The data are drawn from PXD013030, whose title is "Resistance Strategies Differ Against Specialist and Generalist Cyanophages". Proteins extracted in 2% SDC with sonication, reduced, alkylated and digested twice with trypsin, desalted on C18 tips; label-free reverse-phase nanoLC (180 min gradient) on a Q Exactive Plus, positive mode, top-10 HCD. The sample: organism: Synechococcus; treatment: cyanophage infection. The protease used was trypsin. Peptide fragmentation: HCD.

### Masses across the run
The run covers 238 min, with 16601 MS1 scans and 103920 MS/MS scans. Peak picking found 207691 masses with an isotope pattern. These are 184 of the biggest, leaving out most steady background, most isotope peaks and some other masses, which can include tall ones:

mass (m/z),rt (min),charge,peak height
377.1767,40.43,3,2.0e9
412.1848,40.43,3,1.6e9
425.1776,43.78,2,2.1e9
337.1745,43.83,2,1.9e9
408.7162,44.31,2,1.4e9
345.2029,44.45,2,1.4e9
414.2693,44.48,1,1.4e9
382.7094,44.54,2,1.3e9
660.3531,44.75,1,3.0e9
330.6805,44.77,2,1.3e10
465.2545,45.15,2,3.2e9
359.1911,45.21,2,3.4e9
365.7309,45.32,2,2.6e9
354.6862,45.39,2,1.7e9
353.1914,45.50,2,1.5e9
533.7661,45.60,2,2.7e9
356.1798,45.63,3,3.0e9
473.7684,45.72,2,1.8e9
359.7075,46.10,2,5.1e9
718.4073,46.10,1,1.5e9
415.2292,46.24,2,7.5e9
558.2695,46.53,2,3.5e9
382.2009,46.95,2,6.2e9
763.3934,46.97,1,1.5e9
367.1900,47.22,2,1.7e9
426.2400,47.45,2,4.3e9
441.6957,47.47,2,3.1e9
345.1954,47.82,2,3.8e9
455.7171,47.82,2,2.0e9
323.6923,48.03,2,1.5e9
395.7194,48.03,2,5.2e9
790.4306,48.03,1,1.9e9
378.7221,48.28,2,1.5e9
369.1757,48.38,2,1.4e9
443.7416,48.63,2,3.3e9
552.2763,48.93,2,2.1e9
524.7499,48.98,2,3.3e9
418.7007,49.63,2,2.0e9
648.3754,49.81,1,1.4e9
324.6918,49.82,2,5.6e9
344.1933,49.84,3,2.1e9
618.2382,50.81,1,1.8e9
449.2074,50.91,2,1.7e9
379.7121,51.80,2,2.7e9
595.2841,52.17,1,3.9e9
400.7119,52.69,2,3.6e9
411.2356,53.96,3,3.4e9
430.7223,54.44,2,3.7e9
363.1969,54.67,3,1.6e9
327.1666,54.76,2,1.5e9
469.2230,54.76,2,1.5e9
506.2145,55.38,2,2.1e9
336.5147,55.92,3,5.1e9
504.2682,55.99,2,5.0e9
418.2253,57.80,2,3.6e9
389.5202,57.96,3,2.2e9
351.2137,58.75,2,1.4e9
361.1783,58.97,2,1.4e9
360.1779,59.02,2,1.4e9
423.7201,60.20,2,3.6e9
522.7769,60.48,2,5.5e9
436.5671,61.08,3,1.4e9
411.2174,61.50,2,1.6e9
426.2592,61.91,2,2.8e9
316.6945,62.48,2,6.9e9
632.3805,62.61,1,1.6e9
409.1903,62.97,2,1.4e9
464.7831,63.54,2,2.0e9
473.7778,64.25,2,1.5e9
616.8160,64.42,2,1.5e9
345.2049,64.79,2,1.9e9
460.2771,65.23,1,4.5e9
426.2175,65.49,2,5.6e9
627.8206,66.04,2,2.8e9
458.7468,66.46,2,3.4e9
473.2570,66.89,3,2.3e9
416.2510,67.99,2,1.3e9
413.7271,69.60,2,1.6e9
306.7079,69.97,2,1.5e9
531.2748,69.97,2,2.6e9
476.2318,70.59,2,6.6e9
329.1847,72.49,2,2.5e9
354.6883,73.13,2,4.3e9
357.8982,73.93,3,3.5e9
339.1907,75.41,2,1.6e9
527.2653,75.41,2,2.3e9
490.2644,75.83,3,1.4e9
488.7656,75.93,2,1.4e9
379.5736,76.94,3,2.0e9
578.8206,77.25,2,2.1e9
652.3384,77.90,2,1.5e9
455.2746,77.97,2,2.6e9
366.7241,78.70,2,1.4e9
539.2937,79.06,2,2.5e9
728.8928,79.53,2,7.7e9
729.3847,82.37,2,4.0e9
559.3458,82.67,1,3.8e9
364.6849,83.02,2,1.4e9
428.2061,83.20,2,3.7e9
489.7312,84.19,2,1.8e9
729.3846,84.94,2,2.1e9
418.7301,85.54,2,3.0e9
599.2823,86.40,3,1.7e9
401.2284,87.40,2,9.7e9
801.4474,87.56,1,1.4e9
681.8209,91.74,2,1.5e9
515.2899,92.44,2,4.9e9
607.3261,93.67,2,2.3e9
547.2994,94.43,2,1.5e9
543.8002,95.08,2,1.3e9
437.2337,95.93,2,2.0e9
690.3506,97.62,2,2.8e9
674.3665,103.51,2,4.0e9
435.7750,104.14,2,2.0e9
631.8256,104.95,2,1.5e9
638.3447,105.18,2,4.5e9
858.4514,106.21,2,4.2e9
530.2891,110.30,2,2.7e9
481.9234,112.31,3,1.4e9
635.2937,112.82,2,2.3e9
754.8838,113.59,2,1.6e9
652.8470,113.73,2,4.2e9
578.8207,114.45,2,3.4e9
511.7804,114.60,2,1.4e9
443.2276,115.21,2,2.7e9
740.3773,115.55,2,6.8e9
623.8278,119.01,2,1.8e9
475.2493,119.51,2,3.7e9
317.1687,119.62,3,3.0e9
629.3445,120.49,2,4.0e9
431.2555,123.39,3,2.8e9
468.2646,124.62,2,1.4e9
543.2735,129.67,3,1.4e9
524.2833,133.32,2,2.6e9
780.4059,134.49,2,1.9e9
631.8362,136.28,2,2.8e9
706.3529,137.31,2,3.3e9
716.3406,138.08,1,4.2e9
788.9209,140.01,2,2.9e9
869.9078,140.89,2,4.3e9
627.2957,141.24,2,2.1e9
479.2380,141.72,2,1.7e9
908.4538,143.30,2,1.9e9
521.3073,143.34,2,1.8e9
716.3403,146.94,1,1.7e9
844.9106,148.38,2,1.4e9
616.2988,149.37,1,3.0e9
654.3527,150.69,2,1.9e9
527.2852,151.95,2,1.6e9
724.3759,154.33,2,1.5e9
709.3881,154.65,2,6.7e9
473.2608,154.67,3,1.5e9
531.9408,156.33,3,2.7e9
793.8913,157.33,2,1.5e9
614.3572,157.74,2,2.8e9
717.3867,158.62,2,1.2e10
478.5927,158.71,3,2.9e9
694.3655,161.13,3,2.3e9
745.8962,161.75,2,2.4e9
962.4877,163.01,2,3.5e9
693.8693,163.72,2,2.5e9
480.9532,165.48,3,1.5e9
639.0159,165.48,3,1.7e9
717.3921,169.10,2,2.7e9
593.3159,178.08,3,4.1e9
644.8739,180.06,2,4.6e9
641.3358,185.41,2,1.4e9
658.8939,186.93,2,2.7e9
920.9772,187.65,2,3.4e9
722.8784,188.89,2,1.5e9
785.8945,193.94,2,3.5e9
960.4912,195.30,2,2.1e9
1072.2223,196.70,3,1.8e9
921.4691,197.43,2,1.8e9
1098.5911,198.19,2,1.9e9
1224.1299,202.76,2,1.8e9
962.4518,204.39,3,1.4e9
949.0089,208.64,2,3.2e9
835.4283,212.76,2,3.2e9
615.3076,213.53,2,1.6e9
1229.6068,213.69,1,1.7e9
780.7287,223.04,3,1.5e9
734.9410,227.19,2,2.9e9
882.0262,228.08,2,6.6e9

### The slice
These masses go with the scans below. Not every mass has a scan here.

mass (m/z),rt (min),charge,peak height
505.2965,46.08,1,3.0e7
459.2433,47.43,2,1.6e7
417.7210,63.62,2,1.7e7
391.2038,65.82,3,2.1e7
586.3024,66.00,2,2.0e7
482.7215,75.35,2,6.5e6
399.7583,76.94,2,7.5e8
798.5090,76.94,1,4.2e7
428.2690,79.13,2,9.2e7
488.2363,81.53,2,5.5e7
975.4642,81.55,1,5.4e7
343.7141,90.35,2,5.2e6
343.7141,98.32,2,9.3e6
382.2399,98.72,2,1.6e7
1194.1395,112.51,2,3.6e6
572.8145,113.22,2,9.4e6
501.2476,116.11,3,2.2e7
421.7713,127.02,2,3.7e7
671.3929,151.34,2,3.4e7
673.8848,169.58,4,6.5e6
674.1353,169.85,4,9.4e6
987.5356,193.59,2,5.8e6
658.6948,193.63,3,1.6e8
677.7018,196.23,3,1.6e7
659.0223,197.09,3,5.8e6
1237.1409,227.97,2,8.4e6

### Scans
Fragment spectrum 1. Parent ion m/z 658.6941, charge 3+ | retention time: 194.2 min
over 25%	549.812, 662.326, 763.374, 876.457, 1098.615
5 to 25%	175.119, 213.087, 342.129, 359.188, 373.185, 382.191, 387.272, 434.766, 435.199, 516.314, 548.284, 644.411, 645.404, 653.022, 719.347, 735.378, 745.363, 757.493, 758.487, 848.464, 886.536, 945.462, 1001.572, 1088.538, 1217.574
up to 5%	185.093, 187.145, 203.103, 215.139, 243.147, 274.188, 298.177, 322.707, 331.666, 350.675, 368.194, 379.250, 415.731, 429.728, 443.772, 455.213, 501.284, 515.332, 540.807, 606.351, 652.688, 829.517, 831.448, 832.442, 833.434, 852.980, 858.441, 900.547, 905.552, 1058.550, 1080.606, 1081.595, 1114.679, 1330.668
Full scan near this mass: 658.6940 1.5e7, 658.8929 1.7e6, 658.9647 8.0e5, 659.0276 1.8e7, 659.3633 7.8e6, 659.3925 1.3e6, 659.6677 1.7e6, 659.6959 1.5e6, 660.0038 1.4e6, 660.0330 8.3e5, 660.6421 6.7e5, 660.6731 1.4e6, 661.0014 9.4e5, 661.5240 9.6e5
Assignment: RYDLNTLPDELKELVR, probability 99%
Peak labels:
  1098.62 y9
  763.37 b6
  549.81 y9^2
  876.46 b7
  662.33 b5
  745.36 b6-18
  644.41 y5
  516.31 y4
  1001.57 y8
  382.19 b6^2
  373.19 b6-18^2
  848.46 a7
  886.54 y7
  757.49 y6
  342.13 int(PDE)
  175.12 y1
  653.02 p-17^3
  435.20 b3
  548.28 b4
  1217.57 b10
  735.38 a6
  434.77 y7-18^2
  213.09 int(PD)
  1088.54 b9
  387.27 y3
  379.25 y6^2
  858.44 b7-18
  1081.60 y9-17
  501.28 y8^2
  455.21 int(LPDE)
  215.14 int(TL)
  443.77 y7^2
  606.35 y10^2
  1330.67 b11
  322.71 y5^2
  1080.61 y9-18
  185.09 int(PD-28)
  652.69 p-18^3
  331.67 b5^2
  274.19 y2
  540.81 y9-18^2
  187.15 int(TL-28)
  429.73 b7-18^2

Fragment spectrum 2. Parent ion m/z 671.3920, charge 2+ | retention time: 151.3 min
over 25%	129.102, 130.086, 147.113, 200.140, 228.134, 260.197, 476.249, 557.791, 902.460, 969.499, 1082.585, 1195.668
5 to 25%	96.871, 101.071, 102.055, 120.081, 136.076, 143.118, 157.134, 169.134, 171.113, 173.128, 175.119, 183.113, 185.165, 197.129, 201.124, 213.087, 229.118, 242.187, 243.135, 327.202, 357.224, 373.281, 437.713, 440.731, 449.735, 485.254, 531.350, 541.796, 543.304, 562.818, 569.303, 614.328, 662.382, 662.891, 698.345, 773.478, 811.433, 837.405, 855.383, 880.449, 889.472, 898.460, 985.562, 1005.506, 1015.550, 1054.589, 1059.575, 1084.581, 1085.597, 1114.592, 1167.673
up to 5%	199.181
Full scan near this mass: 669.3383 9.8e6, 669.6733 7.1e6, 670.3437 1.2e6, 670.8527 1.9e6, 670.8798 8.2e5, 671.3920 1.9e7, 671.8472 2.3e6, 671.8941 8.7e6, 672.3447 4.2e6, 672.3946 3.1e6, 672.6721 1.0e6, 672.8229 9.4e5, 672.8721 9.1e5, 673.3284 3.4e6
Assignment: SIRPDEISAILK, probability 99%
Peak labels:
  260.20 y2
  1082.59 b10
  147.11 y1
  969.50 b9
  129.10 y1-18
  1195.67 b11
  476.25 b9-18^2
  130.09 y1-17
  201.12 b2
  1054.59 a10
  242.19 y2-18
  569.30 b5
  485.25 b9^2
  357.22 b3
  541.80 b10^2
  173.13 a2
  440.73 b8-18^2
  985.56 y9
  373.28 y3
  773.48 y7
  449.74 b8^2
  698.35 b6
  880.45 b8-18
  898.46 b8
  811.43 b7
  1167.67 a11
  662.38 p-18^2
  213.09 int(PD)
  562.82 y10-17^2
  243.14 int(EI)
  102.06 imm E
  183.11 b2-18
  531.35 y5

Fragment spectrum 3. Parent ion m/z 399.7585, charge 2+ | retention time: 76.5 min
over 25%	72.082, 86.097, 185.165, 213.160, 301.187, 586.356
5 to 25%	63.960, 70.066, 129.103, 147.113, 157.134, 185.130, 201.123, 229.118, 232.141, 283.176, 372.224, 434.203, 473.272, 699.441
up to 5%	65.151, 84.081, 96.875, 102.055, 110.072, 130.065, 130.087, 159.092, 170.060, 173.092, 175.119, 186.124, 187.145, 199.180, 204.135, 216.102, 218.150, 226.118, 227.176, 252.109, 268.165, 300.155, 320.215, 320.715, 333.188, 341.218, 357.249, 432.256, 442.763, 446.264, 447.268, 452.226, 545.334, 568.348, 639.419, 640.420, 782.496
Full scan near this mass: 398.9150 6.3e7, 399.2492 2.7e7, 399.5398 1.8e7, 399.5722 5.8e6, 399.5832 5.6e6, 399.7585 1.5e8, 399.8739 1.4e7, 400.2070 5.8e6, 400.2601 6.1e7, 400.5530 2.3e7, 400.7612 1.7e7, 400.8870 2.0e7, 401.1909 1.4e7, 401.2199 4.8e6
Assignment: VILTAPGK, probability 98%
Peak labels:
  185.17 a2
  86.10 imm L/I
  301.19 y3
  72.08 imm V
  586.36 y6
  213.16 b2
  372.22 y4
  473.27 y5
  70.07 imm P
  283.18 y3-18
  147.11 y1
  129.10 y1-18
  699.44 y7
  173.09 int(TA)
  568.35 y6-18
  84.08 imm K-17
  204.14 y2
  199.18 int(IL-28)
  130.09 y1-17
  186.12 y2-18
  227.18 int(IL)
  226.12 int(APG)
  341.22 y7-18^2

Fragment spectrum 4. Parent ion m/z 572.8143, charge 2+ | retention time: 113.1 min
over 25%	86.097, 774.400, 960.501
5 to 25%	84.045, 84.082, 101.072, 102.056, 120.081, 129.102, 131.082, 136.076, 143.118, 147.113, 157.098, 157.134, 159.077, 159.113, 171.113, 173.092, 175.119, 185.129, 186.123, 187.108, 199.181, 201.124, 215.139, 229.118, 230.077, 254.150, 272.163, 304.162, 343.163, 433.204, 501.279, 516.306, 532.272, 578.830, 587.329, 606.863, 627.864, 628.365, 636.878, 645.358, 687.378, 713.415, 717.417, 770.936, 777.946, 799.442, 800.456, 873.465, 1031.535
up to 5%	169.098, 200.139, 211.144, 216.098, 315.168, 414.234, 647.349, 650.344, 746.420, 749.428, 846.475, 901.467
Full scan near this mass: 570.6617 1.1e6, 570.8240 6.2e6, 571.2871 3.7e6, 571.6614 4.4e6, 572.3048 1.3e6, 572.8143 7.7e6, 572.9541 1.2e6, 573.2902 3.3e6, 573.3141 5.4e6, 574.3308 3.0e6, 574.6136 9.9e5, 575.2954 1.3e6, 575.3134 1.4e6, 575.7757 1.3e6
Assignment: LASVEIVEER, probability 99%
Peak labels:
  86.10 imm L/I
  774.40 y6
  960.50 y8
  175.12 y1
  185.13 b2
  157.13 a2
  645.36 y5
  532.27 y4
  159.11 int(SV-28)
  254.15 b3-18
  873.47 y7
  272.16 b3
  187.11 int(SV)
  159.08 int(AS)
  433.20 y3
  1031.54 y9
  201.12 int(VE-28)
  304.16 y2
  102.06 imm E
  84.05 imm E-18
  131.08 int(AS-28)
  229.12 int(VE)
  169.10 int(SV-18)

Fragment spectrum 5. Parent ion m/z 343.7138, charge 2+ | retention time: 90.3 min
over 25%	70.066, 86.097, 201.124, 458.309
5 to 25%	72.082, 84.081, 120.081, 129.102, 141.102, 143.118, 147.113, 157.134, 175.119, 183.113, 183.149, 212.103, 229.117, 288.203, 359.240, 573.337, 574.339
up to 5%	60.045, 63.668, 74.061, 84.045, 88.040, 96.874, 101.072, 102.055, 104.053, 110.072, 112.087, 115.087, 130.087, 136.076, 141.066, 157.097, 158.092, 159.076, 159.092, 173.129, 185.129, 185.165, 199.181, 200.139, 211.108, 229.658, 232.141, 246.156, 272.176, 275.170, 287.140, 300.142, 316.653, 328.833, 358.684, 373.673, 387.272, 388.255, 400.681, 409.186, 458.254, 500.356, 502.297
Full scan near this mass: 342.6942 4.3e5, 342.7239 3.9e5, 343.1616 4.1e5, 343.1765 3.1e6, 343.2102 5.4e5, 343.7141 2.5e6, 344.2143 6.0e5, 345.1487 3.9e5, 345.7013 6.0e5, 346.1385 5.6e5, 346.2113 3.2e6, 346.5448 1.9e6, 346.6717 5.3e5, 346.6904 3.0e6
Assignment: LGQLGAK, probability 60%
Peak labels:
  86.10 imm L/I
  201.12 y2-17
  129.10 y1-18
  84.08 imm K-17
  147.11 y1
  573.34 y6
  143.12 a2
  388.26 y4
  200.14 y2-18
  130.09 y1-17
  101.07 imm Q
  84.05 imm Q-17
  275.17 y3

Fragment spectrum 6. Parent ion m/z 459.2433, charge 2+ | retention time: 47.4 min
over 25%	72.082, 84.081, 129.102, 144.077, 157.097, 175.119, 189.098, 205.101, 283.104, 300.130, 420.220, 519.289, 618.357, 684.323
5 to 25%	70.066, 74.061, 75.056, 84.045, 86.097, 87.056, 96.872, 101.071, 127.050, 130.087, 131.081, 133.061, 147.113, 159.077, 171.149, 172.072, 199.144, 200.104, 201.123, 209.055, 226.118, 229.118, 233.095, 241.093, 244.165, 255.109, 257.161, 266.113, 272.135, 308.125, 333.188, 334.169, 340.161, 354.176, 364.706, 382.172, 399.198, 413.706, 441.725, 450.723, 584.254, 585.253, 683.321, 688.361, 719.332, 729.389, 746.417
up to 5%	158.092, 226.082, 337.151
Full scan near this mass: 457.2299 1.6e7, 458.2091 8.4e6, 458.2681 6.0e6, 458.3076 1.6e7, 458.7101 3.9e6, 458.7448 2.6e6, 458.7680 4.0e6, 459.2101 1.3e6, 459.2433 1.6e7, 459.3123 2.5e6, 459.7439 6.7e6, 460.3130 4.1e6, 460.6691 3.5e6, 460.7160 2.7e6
Assignment: (+57.02)-NQVVSGTR, probability 85%
Peak labels:
  519.29 y5
  618.36 y6
  420.22 y4
  300.13 b2
  72.08 imm V
  175.12 y1
  283.10 b2-17
  144.08 a1
  171.15 int(VV-28)
  333.19 y3
  101.07 imm Q
  74.06 imm T
  172.07 b1
  199.14 int(VV)
  399.20 b3
  382.17 b3-17
  131.08 int(GT-28)
  84.05 imm Q-17
  87.06 imm N
  159.08 int(GT)
  272.14 a2
  364.71 y7-18^2
  746.42 y7
  729.39 y7-17
  158.09 y1-17

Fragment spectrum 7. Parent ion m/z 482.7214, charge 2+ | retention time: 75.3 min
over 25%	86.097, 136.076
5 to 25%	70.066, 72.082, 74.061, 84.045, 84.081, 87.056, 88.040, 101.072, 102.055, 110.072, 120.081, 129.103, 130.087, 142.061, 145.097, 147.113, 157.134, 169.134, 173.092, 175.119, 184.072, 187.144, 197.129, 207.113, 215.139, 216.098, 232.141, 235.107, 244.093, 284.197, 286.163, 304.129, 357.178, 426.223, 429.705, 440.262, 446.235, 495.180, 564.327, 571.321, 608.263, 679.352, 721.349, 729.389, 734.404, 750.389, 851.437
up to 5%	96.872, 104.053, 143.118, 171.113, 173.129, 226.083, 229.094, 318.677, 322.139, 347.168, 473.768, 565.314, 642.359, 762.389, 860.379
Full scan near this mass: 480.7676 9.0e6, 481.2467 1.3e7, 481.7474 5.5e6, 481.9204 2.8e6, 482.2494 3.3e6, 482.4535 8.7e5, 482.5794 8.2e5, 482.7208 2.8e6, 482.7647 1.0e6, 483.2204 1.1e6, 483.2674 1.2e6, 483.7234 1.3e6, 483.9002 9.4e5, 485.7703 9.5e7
Assignment: NELLC(+57.02)C(+57.02)R, probability 85%
Peak labels:
  86.10 imm L/I
  608.26 y4
  721.35 y5
  175.12 y1
  495.18 y3
  244.09 b2
  87.06 a1
  84.05 imm E-18
  216.10 a2
  102.06 imm E
  357.18 b3
  226.08 b2-18
Likely also present: AYSAPLEGR (2+), giving y2 232.14, b2 235.11, b3 322.14, y5 571.32, y6 642.36, y7 729.39

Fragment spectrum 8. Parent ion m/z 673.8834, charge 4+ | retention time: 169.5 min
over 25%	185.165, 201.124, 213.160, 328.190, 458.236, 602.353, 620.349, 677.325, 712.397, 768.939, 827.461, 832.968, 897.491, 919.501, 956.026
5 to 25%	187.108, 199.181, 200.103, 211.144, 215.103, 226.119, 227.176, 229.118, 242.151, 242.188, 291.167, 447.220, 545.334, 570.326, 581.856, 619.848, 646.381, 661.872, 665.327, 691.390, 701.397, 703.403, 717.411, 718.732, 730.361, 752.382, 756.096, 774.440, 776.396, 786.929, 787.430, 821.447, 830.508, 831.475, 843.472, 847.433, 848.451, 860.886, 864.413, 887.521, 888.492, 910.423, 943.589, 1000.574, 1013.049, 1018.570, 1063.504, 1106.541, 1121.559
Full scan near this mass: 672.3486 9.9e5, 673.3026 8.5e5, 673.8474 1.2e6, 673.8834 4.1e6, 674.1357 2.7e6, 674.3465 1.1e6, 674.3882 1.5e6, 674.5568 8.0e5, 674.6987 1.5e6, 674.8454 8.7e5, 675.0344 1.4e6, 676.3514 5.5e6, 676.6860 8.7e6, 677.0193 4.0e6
Assignment: VIDVLKNPQLAEEDKILATPTLSK(+57.02), probability 30%; else VIDVLKNPQLAEEDK(+57.02)ILATPTLSK, probability 25%; else VIDVLKNPQLAEED(+57.02)KILATPTLSK, probability 5%; else VIDVLKNPQLAEE(+57.02)DKILATPTLSK, probability 5%
Peak labels for the leading candidate:
  185.17 a2
  827.46 y22^3
  328.19 b3
  213.16 b2
  602.35 y5
  956.03 y17^2
  1013.05 y18^2
  787.43 y14^2 iso1
  774.44 y7
  187.11 y1-17
  786.93 y14^2
  887.52 y8
  843.47 y15^2
  703.40 y6
  756.10 y20^3
  291.17 y2

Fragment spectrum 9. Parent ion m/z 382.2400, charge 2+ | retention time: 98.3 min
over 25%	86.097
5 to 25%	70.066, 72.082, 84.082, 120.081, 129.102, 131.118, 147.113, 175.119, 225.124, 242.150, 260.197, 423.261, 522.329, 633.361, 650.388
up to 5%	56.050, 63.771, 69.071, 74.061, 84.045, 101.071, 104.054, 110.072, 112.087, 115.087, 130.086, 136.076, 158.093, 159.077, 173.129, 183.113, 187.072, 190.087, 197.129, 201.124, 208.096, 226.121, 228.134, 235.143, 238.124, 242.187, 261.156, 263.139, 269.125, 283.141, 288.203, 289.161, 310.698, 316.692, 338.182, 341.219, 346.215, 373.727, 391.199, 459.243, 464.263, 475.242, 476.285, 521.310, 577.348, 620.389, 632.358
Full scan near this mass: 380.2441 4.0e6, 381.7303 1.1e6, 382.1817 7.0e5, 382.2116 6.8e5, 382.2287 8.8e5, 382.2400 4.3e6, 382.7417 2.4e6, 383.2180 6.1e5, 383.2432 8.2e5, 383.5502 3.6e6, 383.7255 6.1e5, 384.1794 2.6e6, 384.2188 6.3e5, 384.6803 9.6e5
Assignment: AIGVYLK, probability 85%
Peak labels:
  86.10 imm L/I
  522.33 y4
  242.15 b3
  147.11 y1
  129.10 y1-18
  260.20 y2
  72.08 imm V
  423.26 y3
  84.08 imm K-17
  263.14 int(VY)
  136.08 imm Y
  130.09 y1-17
  235.14 int(VY-28)
  242.19 y2-18
  373.73 p-17^2
  341.22 b4

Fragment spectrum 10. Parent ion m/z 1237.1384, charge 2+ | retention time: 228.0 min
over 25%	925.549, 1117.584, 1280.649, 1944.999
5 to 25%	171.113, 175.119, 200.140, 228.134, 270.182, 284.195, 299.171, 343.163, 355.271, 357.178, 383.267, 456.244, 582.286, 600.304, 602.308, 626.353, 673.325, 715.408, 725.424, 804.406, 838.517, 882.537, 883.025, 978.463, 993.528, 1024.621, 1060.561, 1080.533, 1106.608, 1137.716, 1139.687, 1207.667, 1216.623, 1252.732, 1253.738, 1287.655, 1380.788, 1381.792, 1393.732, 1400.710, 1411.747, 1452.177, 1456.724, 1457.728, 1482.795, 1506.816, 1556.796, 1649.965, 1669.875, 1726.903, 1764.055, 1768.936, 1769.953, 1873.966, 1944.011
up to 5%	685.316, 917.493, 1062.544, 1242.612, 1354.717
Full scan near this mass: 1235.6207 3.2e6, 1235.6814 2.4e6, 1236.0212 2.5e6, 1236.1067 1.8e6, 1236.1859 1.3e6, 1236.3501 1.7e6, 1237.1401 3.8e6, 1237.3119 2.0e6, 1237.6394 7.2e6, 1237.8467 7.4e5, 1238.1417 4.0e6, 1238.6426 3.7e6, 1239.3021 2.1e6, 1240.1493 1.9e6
Assignment: GLETGAAFGYLLYGPFTIC(+57.02)GPLR, probability 98%
Peak labels:
  1945.00 y17
  1117.58 y10
  1280.65 y11
  1393.73 y12
  1726.90 y15
  1060.56 y9
  1506.82 y13
  1873.97 y16
  175.12 y1
  1669.88 y14
  171.11 b2
  602.31 y5
  600.30 b7
  1080.53 b11
  582.29 b7-18

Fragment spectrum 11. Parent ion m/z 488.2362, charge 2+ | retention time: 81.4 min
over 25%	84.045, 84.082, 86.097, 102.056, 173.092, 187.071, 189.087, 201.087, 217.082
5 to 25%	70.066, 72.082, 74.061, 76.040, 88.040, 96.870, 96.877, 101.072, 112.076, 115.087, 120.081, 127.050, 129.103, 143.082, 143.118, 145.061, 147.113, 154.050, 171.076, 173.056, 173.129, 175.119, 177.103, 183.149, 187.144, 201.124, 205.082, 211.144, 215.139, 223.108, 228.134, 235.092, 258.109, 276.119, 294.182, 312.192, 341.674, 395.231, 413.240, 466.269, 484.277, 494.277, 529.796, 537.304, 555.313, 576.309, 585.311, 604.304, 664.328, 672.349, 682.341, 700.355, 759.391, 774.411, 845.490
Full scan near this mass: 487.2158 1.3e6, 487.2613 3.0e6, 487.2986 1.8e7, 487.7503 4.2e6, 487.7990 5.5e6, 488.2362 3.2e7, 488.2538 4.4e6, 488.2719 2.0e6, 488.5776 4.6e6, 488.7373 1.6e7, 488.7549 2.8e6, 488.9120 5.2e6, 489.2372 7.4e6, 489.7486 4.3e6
Assignment: SEPLTTAAEG, probability 90%
Peak labels:
  102.06 imm E
  187.07 y2-18
  86.10 imm L/I
  217.08 b2
  189.09 a2
  84.05 imm E-18
  312.19 int(PLT)
  70.07 imm P
  294.18 int(PLT-18)
  484.28 int(PLTTA)
  205.08 y2
  74.06 imm T
  555.31 int(PLTTAA)
  76.04 y1
  682.34 b7-18
  700.36 b7
  276.12 y3
  258.11 y3-18
  413.24 int(PLTT)
  759.39 y8

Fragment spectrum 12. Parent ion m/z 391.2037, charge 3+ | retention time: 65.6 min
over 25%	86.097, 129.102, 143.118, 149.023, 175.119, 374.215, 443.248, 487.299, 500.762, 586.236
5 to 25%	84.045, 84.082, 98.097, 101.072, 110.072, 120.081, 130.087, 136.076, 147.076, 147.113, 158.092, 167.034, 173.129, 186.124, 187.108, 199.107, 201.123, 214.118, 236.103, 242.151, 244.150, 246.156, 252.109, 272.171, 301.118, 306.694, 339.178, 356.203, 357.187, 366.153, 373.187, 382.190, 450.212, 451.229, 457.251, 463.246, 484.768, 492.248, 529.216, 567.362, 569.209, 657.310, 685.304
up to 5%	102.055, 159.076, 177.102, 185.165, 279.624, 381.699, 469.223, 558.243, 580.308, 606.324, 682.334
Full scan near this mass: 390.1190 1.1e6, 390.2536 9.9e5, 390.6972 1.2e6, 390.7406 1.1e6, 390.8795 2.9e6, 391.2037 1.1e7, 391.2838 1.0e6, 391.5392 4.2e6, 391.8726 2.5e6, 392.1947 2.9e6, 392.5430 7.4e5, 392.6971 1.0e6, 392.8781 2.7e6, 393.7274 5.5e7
Assignment: NHGGYGVIQAR, probability 99%
Peak labels:
  86.10 imm L/I
  487.30 y4
  374.22 y3
  586.24 b6
  175.12 y1
  685.30 b7
  246.16 y2
  252.11 b2
  136.08 imm Y
  357.19 y3-17
  244.15 y4^2
  657.31 a7
  101.07 imm Q
  110.07 imm H
  242.15 int(IQ)
  84.05 imm Q-17
  158.09 y1-17
  366.15 b4
  569.21 b6-17
  356.20 y3-18
  529.22 b5
  558.24 a6

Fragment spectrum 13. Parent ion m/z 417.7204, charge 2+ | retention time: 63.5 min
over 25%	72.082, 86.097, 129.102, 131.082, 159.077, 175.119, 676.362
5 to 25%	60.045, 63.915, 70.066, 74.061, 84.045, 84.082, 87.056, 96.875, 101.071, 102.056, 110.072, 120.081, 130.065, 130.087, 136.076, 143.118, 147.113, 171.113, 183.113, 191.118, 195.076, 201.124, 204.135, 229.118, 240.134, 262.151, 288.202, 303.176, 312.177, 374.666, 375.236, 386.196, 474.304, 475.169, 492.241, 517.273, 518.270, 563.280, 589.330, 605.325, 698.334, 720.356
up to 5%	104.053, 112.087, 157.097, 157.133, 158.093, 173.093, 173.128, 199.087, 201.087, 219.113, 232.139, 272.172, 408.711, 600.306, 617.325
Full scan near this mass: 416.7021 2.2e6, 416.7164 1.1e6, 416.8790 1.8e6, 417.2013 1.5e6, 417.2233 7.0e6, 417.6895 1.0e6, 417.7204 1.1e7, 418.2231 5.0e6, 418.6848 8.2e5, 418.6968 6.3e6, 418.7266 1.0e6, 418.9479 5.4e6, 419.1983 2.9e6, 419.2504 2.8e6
Assignment: SASDVLSR, probability 99%
Peak labels:
  86.10 imm L/I
  131.08 a2
  72.08 imm V
  159.08 b2
  175.12 y1
  676.36 y6
  474.30 y4
  375.24 y3
  201.12 int(LS)
  589.33 y5
  60.05 a1
  183.11 int(LS-18)
  262.15 y2
  408.71 p-18^2
  158.09 y1-17
  173.13 int(LS-28)
  112.09 imm R-17

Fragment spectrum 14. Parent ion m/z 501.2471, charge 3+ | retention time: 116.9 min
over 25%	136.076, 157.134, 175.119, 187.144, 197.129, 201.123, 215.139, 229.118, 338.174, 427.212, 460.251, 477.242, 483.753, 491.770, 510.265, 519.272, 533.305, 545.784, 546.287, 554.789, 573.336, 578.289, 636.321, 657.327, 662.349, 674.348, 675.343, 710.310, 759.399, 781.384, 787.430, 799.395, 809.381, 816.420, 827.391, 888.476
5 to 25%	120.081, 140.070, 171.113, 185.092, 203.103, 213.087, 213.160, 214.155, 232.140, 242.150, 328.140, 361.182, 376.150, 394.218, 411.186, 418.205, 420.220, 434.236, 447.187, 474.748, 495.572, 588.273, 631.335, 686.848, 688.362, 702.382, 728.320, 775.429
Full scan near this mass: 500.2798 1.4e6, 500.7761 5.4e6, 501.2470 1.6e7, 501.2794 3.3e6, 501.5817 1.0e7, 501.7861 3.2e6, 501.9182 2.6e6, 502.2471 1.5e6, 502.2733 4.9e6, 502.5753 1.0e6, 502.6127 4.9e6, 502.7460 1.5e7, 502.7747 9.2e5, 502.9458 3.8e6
Assignment: no confident match

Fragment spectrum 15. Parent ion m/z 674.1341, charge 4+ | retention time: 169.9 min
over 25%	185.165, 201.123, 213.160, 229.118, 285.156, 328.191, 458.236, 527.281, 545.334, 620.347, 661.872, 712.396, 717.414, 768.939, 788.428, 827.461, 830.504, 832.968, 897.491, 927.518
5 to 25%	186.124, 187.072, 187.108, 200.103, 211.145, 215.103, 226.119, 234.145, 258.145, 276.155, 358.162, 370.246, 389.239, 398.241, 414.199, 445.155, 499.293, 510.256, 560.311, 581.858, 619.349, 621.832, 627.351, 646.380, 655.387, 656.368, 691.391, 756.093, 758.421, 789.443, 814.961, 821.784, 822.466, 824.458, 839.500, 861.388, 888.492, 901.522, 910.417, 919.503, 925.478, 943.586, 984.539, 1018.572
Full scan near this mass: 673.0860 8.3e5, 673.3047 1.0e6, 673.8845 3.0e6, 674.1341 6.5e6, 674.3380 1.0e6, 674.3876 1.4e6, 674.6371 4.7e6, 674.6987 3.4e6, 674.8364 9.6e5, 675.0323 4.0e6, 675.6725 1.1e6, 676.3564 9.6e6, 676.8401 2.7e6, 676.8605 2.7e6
Assignment: VIDVLK(+58.01)NPQLAEEDKILATPTLSK, probability 70%
Peak labels:
  185.17 a2
  213.16 b2
  830.50 y8
  717.41 y7
  328.19 b3
  545.33 y5
  927.52 y17^2
  789.44 y21^3
  943.59 y9
  814.96 y15^2
  984.54 y18^2
  758.42 y14^2
  646.38 y6
  234.15 y2
  822.47 b7-18
  445.16 int(AEED)

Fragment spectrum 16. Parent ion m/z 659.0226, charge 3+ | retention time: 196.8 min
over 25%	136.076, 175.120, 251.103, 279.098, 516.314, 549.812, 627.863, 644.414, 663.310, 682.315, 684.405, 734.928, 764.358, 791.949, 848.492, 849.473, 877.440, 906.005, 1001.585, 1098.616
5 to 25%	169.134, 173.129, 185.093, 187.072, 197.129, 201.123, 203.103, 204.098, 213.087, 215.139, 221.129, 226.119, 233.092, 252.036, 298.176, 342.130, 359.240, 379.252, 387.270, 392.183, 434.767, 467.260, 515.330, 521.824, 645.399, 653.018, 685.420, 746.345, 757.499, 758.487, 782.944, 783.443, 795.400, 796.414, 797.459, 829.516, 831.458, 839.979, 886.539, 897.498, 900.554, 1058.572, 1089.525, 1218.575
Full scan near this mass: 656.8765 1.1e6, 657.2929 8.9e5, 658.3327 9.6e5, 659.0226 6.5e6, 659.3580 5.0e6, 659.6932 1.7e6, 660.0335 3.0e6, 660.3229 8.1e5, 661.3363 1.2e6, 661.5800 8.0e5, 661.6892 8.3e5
Relative to scan 1, the neutral mass is about 0.99 Da heavier. Shared peaks include scan 1's y3, y4, y5, y6, y6^2, y7, y9 and y9^2. Shifted by that mass: scan 1's b5 to 663.31, b6 to 764.36, b7 to 877.44, b9 to 1089.53, b10 to 1218.58.
Assignment: RYDLN(+0.98)TLPDELKELVR, probability 95%
Peak labels:
  549.81 y9^2
  1098.62 y9
  764.36 b6
  136.08 imm Y
  877.44 b7
  175.12 y1
  663.31 b5
  644.41 y5
  516.31 y4
  746.35 b6-18
  342.13 int(PDE)
  757.50 y6
  886.54 y7
  434.77 y7-18^2
  1089.53 b9
  387.27 y3
  1218.58 b10
  392.18 int(YDL)
  379.25 y6^2
  653.02 p-18^3

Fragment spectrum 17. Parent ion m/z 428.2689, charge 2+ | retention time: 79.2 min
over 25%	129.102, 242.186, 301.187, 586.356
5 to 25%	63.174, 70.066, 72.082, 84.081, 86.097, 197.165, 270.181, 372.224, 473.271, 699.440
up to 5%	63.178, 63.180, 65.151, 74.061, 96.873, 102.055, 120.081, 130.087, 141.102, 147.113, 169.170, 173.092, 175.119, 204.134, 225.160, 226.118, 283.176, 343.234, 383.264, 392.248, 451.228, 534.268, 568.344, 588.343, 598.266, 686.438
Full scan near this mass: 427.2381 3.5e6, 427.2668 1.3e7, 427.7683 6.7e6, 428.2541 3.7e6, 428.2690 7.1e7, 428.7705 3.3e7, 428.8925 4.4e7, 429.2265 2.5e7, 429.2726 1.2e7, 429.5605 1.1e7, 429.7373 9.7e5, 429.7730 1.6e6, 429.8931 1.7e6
Relative to scan 3, this peptide measures about 57.02 Da heavier. The peaks in common include scan 3's y1, y2, y3, y4, y5, y6 and y7. Moved by the same mass: that scan's b2 to 270.18.
Assignment: (+57.02)-VILTAPGK, probability 70%; else (+57.02)-VLITAPGK, probability 15%
Peak labels for the leading candidate:
  129.10 a1
  242.19 a2
  301.19 y3
  586.36 y6
  72.08 imm V
  86.10 imm L/I
  270.18 b2
  372.22 y4
  699.44 y7
  84.08 imm K-17
  473.27 y5
  70.07 imm P
  283.18 y3-18
  147.11 y1
  568.34 y6-18
  204.13 y2
  74.06 imm T
  130.09 y1-17
  226.12 int(APG)
  383.26 b3
  173.09 int(TA)

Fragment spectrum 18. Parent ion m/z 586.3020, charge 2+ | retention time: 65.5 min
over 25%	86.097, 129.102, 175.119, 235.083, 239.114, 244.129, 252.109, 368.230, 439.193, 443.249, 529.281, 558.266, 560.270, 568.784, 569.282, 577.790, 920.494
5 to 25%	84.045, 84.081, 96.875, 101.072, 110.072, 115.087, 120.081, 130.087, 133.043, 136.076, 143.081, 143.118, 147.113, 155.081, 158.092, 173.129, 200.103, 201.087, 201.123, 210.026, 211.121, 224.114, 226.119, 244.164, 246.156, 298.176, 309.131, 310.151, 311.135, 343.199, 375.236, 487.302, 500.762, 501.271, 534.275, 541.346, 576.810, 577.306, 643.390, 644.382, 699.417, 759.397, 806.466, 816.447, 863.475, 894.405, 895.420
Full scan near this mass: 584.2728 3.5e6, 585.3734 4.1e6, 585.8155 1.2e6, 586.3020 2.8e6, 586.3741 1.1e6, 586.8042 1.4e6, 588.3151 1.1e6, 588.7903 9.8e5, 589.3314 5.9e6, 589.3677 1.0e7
The same neutral mass as scan 12, at another charge and at about the same time. Recurring here: scan 12's b2, y1, y2 and y4.
Assignment: NHGGYGVIQAR, probability 99%
Peak labels:
  920.49 y9
  252.11 b2
  577.79 p-17^2
  175.12 y1
  235.08 b2-17
  529.28 y10^2
  86.10 imm L/I
  863.48 y8
  643.39 y6
  110.07 imm H
  309.13 b3
  101.07 imm Q
  224.11 a2
  246.16 y2
  136.08 imm Y
  487.30 y4
  158.09 y1-17
  84.05 imm Q-17
  200.10 int(QA)

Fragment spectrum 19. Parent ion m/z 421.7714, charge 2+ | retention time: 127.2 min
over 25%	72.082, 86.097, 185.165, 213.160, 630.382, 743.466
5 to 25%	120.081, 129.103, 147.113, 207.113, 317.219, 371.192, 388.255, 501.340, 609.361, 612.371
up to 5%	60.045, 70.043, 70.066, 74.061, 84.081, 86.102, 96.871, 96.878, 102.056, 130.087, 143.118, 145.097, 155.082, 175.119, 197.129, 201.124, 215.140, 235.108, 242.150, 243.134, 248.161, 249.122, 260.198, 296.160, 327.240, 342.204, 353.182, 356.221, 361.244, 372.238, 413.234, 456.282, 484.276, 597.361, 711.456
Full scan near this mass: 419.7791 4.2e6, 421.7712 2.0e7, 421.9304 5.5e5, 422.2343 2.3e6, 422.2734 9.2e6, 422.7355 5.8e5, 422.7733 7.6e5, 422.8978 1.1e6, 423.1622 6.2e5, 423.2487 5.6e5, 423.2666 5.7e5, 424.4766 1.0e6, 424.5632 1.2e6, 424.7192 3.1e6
Assignment: VLELAGIK, probability 99%
Peak labels:
  72.08 imm V
  185.17 a2
  630.38 y6
  86.10 imm L/I
  213.16 b2
  743.47 y7
  501.34 y5
  317.22 y3
  147.11 y1
  388.26 y4
  612.37 y6-18
  129.10 y1-18
  371.19 int(ELAG)
  243.13 int(LE)
  84.08 imm K-17
  215.14 int(LE-28)
  372.24 y7^2
  130.09 y1-17
  342.20 b3
  242.15 int(LAG)
  260.20 y2
  102.06 imm E
  356.22 int(LEL)

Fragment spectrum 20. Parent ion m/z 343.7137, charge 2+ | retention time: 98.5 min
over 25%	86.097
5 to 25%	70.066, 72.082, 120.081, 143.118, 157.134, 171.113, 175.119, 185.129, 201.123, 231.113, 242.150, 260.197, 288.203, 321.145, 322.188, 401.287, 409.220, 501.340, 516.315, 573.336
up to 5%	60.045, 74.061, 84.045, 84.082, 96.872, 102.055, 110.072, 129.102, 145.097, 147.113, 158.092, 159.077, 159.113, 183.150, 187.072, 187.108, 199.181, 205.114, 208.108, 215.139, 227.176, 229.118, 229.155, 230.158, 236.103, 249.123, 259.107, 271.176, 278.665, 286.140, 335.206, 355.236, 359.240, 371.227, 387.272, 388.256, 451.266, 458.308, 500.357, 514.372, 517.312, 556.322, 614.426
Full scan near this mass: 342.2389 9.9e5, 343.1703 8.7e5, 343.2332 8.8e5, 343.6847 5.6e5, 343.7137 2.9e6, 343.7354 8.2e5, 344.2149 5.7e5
Assignment: LGQLGAK, probability 55%
Peak labels:
  86.10 imm L/I
  573.34 y6
  516.32 y5
  242.15 int(LGA)
  201.12 y2-17
  171.11 b2
  143.12 a2
  84.08 imm K-17
  129.10 y1-18
  84.05 imm Q-17
  451.27 b5-18
  147.11 y1
  271.18 a3
  371.23 y4-17
  388.26 y4

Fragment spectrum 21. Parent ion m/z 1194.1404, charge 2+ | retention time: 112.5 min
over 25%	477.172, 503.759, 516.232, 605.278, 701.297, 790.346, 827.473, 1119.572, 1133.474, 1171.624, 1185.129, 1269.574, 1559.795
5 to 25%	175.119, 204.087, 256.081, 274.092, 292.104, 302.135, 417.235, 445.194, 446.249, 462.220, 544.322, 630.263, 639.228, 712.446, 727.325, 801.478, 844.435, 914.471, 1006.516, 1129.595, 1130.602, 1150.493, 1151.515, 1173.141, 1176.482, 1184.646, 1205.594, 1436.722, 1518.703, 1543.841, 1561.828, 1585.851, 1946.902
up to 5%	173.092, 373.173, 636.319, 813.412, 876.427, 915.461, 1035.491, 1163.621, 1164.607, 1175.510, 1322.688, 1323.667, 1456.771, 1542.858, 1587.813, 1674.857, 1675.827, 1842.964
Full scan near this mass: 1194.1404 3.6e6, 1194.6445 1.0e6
Assignment: RVTINKDTTTIVAEGNEAAVGAR with an M+1 precursor, probability 80%
Peak labels:
  1185.13 p-17^2
  827.47 b7
  1559.80 y16
  1184.65 p-18^2
  1006.52 y20-18^2
  1130.60 b10
  844.44 y9
  175.12 y1
  544.32 y6
  712.45 b6
  417.24 int(TTTI)
  1842.96 b17
  1674.86 y17
  1542.86 b14

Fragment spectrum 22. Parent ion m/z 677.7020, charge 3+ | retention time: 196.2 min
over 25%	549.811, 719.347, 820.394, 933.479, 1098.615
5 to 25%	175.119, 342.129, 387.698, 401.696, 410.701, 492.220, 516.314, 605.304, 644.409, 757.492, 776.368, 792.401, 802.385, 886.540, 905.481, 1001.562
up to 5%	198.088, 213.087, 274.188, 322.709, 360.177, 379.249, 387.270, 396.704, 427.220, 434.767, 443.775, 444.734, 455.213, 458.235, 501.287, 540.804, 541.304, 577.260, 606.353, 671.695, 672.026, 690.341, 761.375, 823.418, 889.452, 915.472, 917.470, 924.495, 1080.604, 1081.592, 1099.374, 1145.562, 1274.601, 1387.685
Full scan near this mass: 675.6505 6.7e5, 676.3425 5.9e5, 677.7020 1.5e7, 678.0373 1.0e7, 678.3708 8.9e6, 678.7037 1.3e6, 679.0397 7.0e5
Relative to scan 1, this peptide measures about 57.02 Da heavier. The peaks in common include that scan's y6^2, y7, y7^2, y8, y8^2, y9, y9^2 and y10^2. Moved by the same mass, divided by the ion's charge: that scan's b3 to 492.22, b4 to 605.30, b5 to 719.35, b5^2 to 360.18, b6 to 820.39.
Assignment: (+57.02)-RYDLNTLPDELKELVR, probability 70%
Peak labels:
  1098.62 y9
  820.39 b6
  549.81 y9^2
  933.48 b7
  719.35 b5
  401.70 b6-18^2
  410.70 b6^2
  802.39 b6-18
  644.41 y5
  605.30 b4
  1001.56 y8
  516.31 y4
  342.13 int(PDE)
  492.22 b3
  905.48 a7
  757.49 y6
  886.54 y7
  175.12 y1
  792.40 a6
  360.18 b5^2
  387.27 y3
  672.03 p-17^3
  434.77 y7-18^2
  915.47 b7-18
  458.24 b7-18^2
  1274.60 b10
  213.09 int(PD)
  455.21 int(LPDE)
  606.35 y10^2
  379.25 y6^2
  443.78 y7^2
  1145.56 b9
  1081.59 y9-17
  1080.60 y9-18
  541.30 y9-17^2
  501.29 y8^2
  671.70 p-18^3
  540.80 y9-18^2
  322.71 y5^2
  1387.69 b11
  274.19 y2
  427.22 int(TLPD)

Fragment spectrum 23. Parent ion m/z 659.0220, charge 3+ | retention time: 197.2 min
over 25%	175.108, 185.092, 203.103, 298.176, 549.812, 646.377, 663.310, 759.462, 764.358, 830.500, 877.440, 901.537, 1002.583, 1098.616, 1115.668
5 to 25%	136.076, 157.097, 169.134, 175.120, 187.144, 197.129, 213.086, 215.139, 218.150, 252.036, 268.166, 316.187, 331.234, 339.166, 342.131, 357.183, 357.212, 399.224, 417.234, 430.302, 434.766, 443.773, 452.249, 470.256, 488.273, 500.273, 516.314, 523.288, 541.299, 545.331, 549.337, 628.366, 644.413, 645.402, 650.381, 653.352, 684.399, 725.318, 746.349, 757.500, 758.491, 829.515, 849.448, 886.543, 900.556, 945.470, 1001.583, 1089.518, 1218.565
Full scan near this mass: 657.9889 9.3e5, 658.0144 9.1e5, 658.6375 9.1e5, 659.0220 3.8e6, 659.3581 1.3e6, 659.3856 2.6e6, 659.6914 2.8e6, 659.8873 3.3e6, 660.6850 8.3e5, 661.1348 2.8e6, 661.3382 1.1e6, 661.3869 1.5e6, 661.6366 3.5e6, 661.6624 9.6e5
The same precursor as scan 16 and at about the same time. The peaks in common include that scan's b10, y1, y4, y5, y6, y7, y9 and y9^2.
Assignment: RYDLN(+0.98)TLPDELKELVR, probability 95%
Peak labels:
  549.81 y9^2
  1098.62 y9
  764.36 b6
  877.44 b7
  663.31 b5
  644.41 y5
  516.31 y4
  541.30 y9-17^2
  175.12 y1
  746.35 b6-18
  849.45 a7
  757.50 y6
  136.08 imm Y
  342.13 int(PDE)
  1218.57 b10
  886.54 y7
  434.77 y7-18^2
  653.35 p-17^3
  1089.52 b9
  500.27 int(ELKE)
  443.77 y7^2

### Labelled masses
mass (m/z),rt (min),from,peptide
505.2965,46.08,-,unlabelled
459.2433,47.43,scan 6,(+57.02)-NQVVSGTR
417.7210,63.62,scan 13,SASDVLSR
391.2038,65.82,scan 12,NHGGYGVIQAR
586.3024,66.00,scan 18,NHGGYGVIQAR
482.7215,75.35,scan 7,NELLC(+57.02)C(+57.02)R
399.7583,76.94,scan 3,VILTAPGK
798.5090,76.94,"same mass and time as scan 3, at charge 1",VILTAPGK
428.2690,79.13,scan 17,(+57.02)-VILTAPGK (I or L uncertain)
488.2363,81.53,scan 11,SEPLTTAAEG
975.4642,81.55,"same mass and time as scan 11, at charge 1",SEPLTTAAEG
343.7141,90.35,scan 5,LGQLGAK (uncertain)
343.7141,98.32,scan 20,LGQLGAK (uncertain)
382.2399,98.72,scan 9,AIGVYLK
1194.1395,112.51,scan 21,RVTINKDTTTIVAEGNEAAVGAR with an M+1 precursor (uncertain)
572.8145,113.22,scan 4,LASVEIVEER
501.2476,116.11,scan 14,unlabelled
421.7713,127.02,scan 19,VLELAGIK
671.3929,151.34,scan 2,SIRPDEISAILK
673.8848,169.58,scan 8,VIDVLKNPQLAEEDKILATPTLSK(+57.02) (only a guess)
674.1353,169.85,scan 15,VIDVLK(+58.01)NPQLAEEDKILATPTLSK (uncertain)
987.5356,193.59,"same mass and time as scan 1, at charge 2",RYDLNTLPDELKELVR
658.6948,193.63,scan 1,RYDLNTLPDELKELVR
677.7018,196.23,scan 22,(+57.02)-RYDLNTLPDELKELVR (uncertain)
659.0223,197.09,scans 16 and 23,RYDLN(+0.98)TLPDELKELVR
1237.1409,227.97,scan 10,GLETGAAFGYLLYGPFTIC(+57.02)GPLR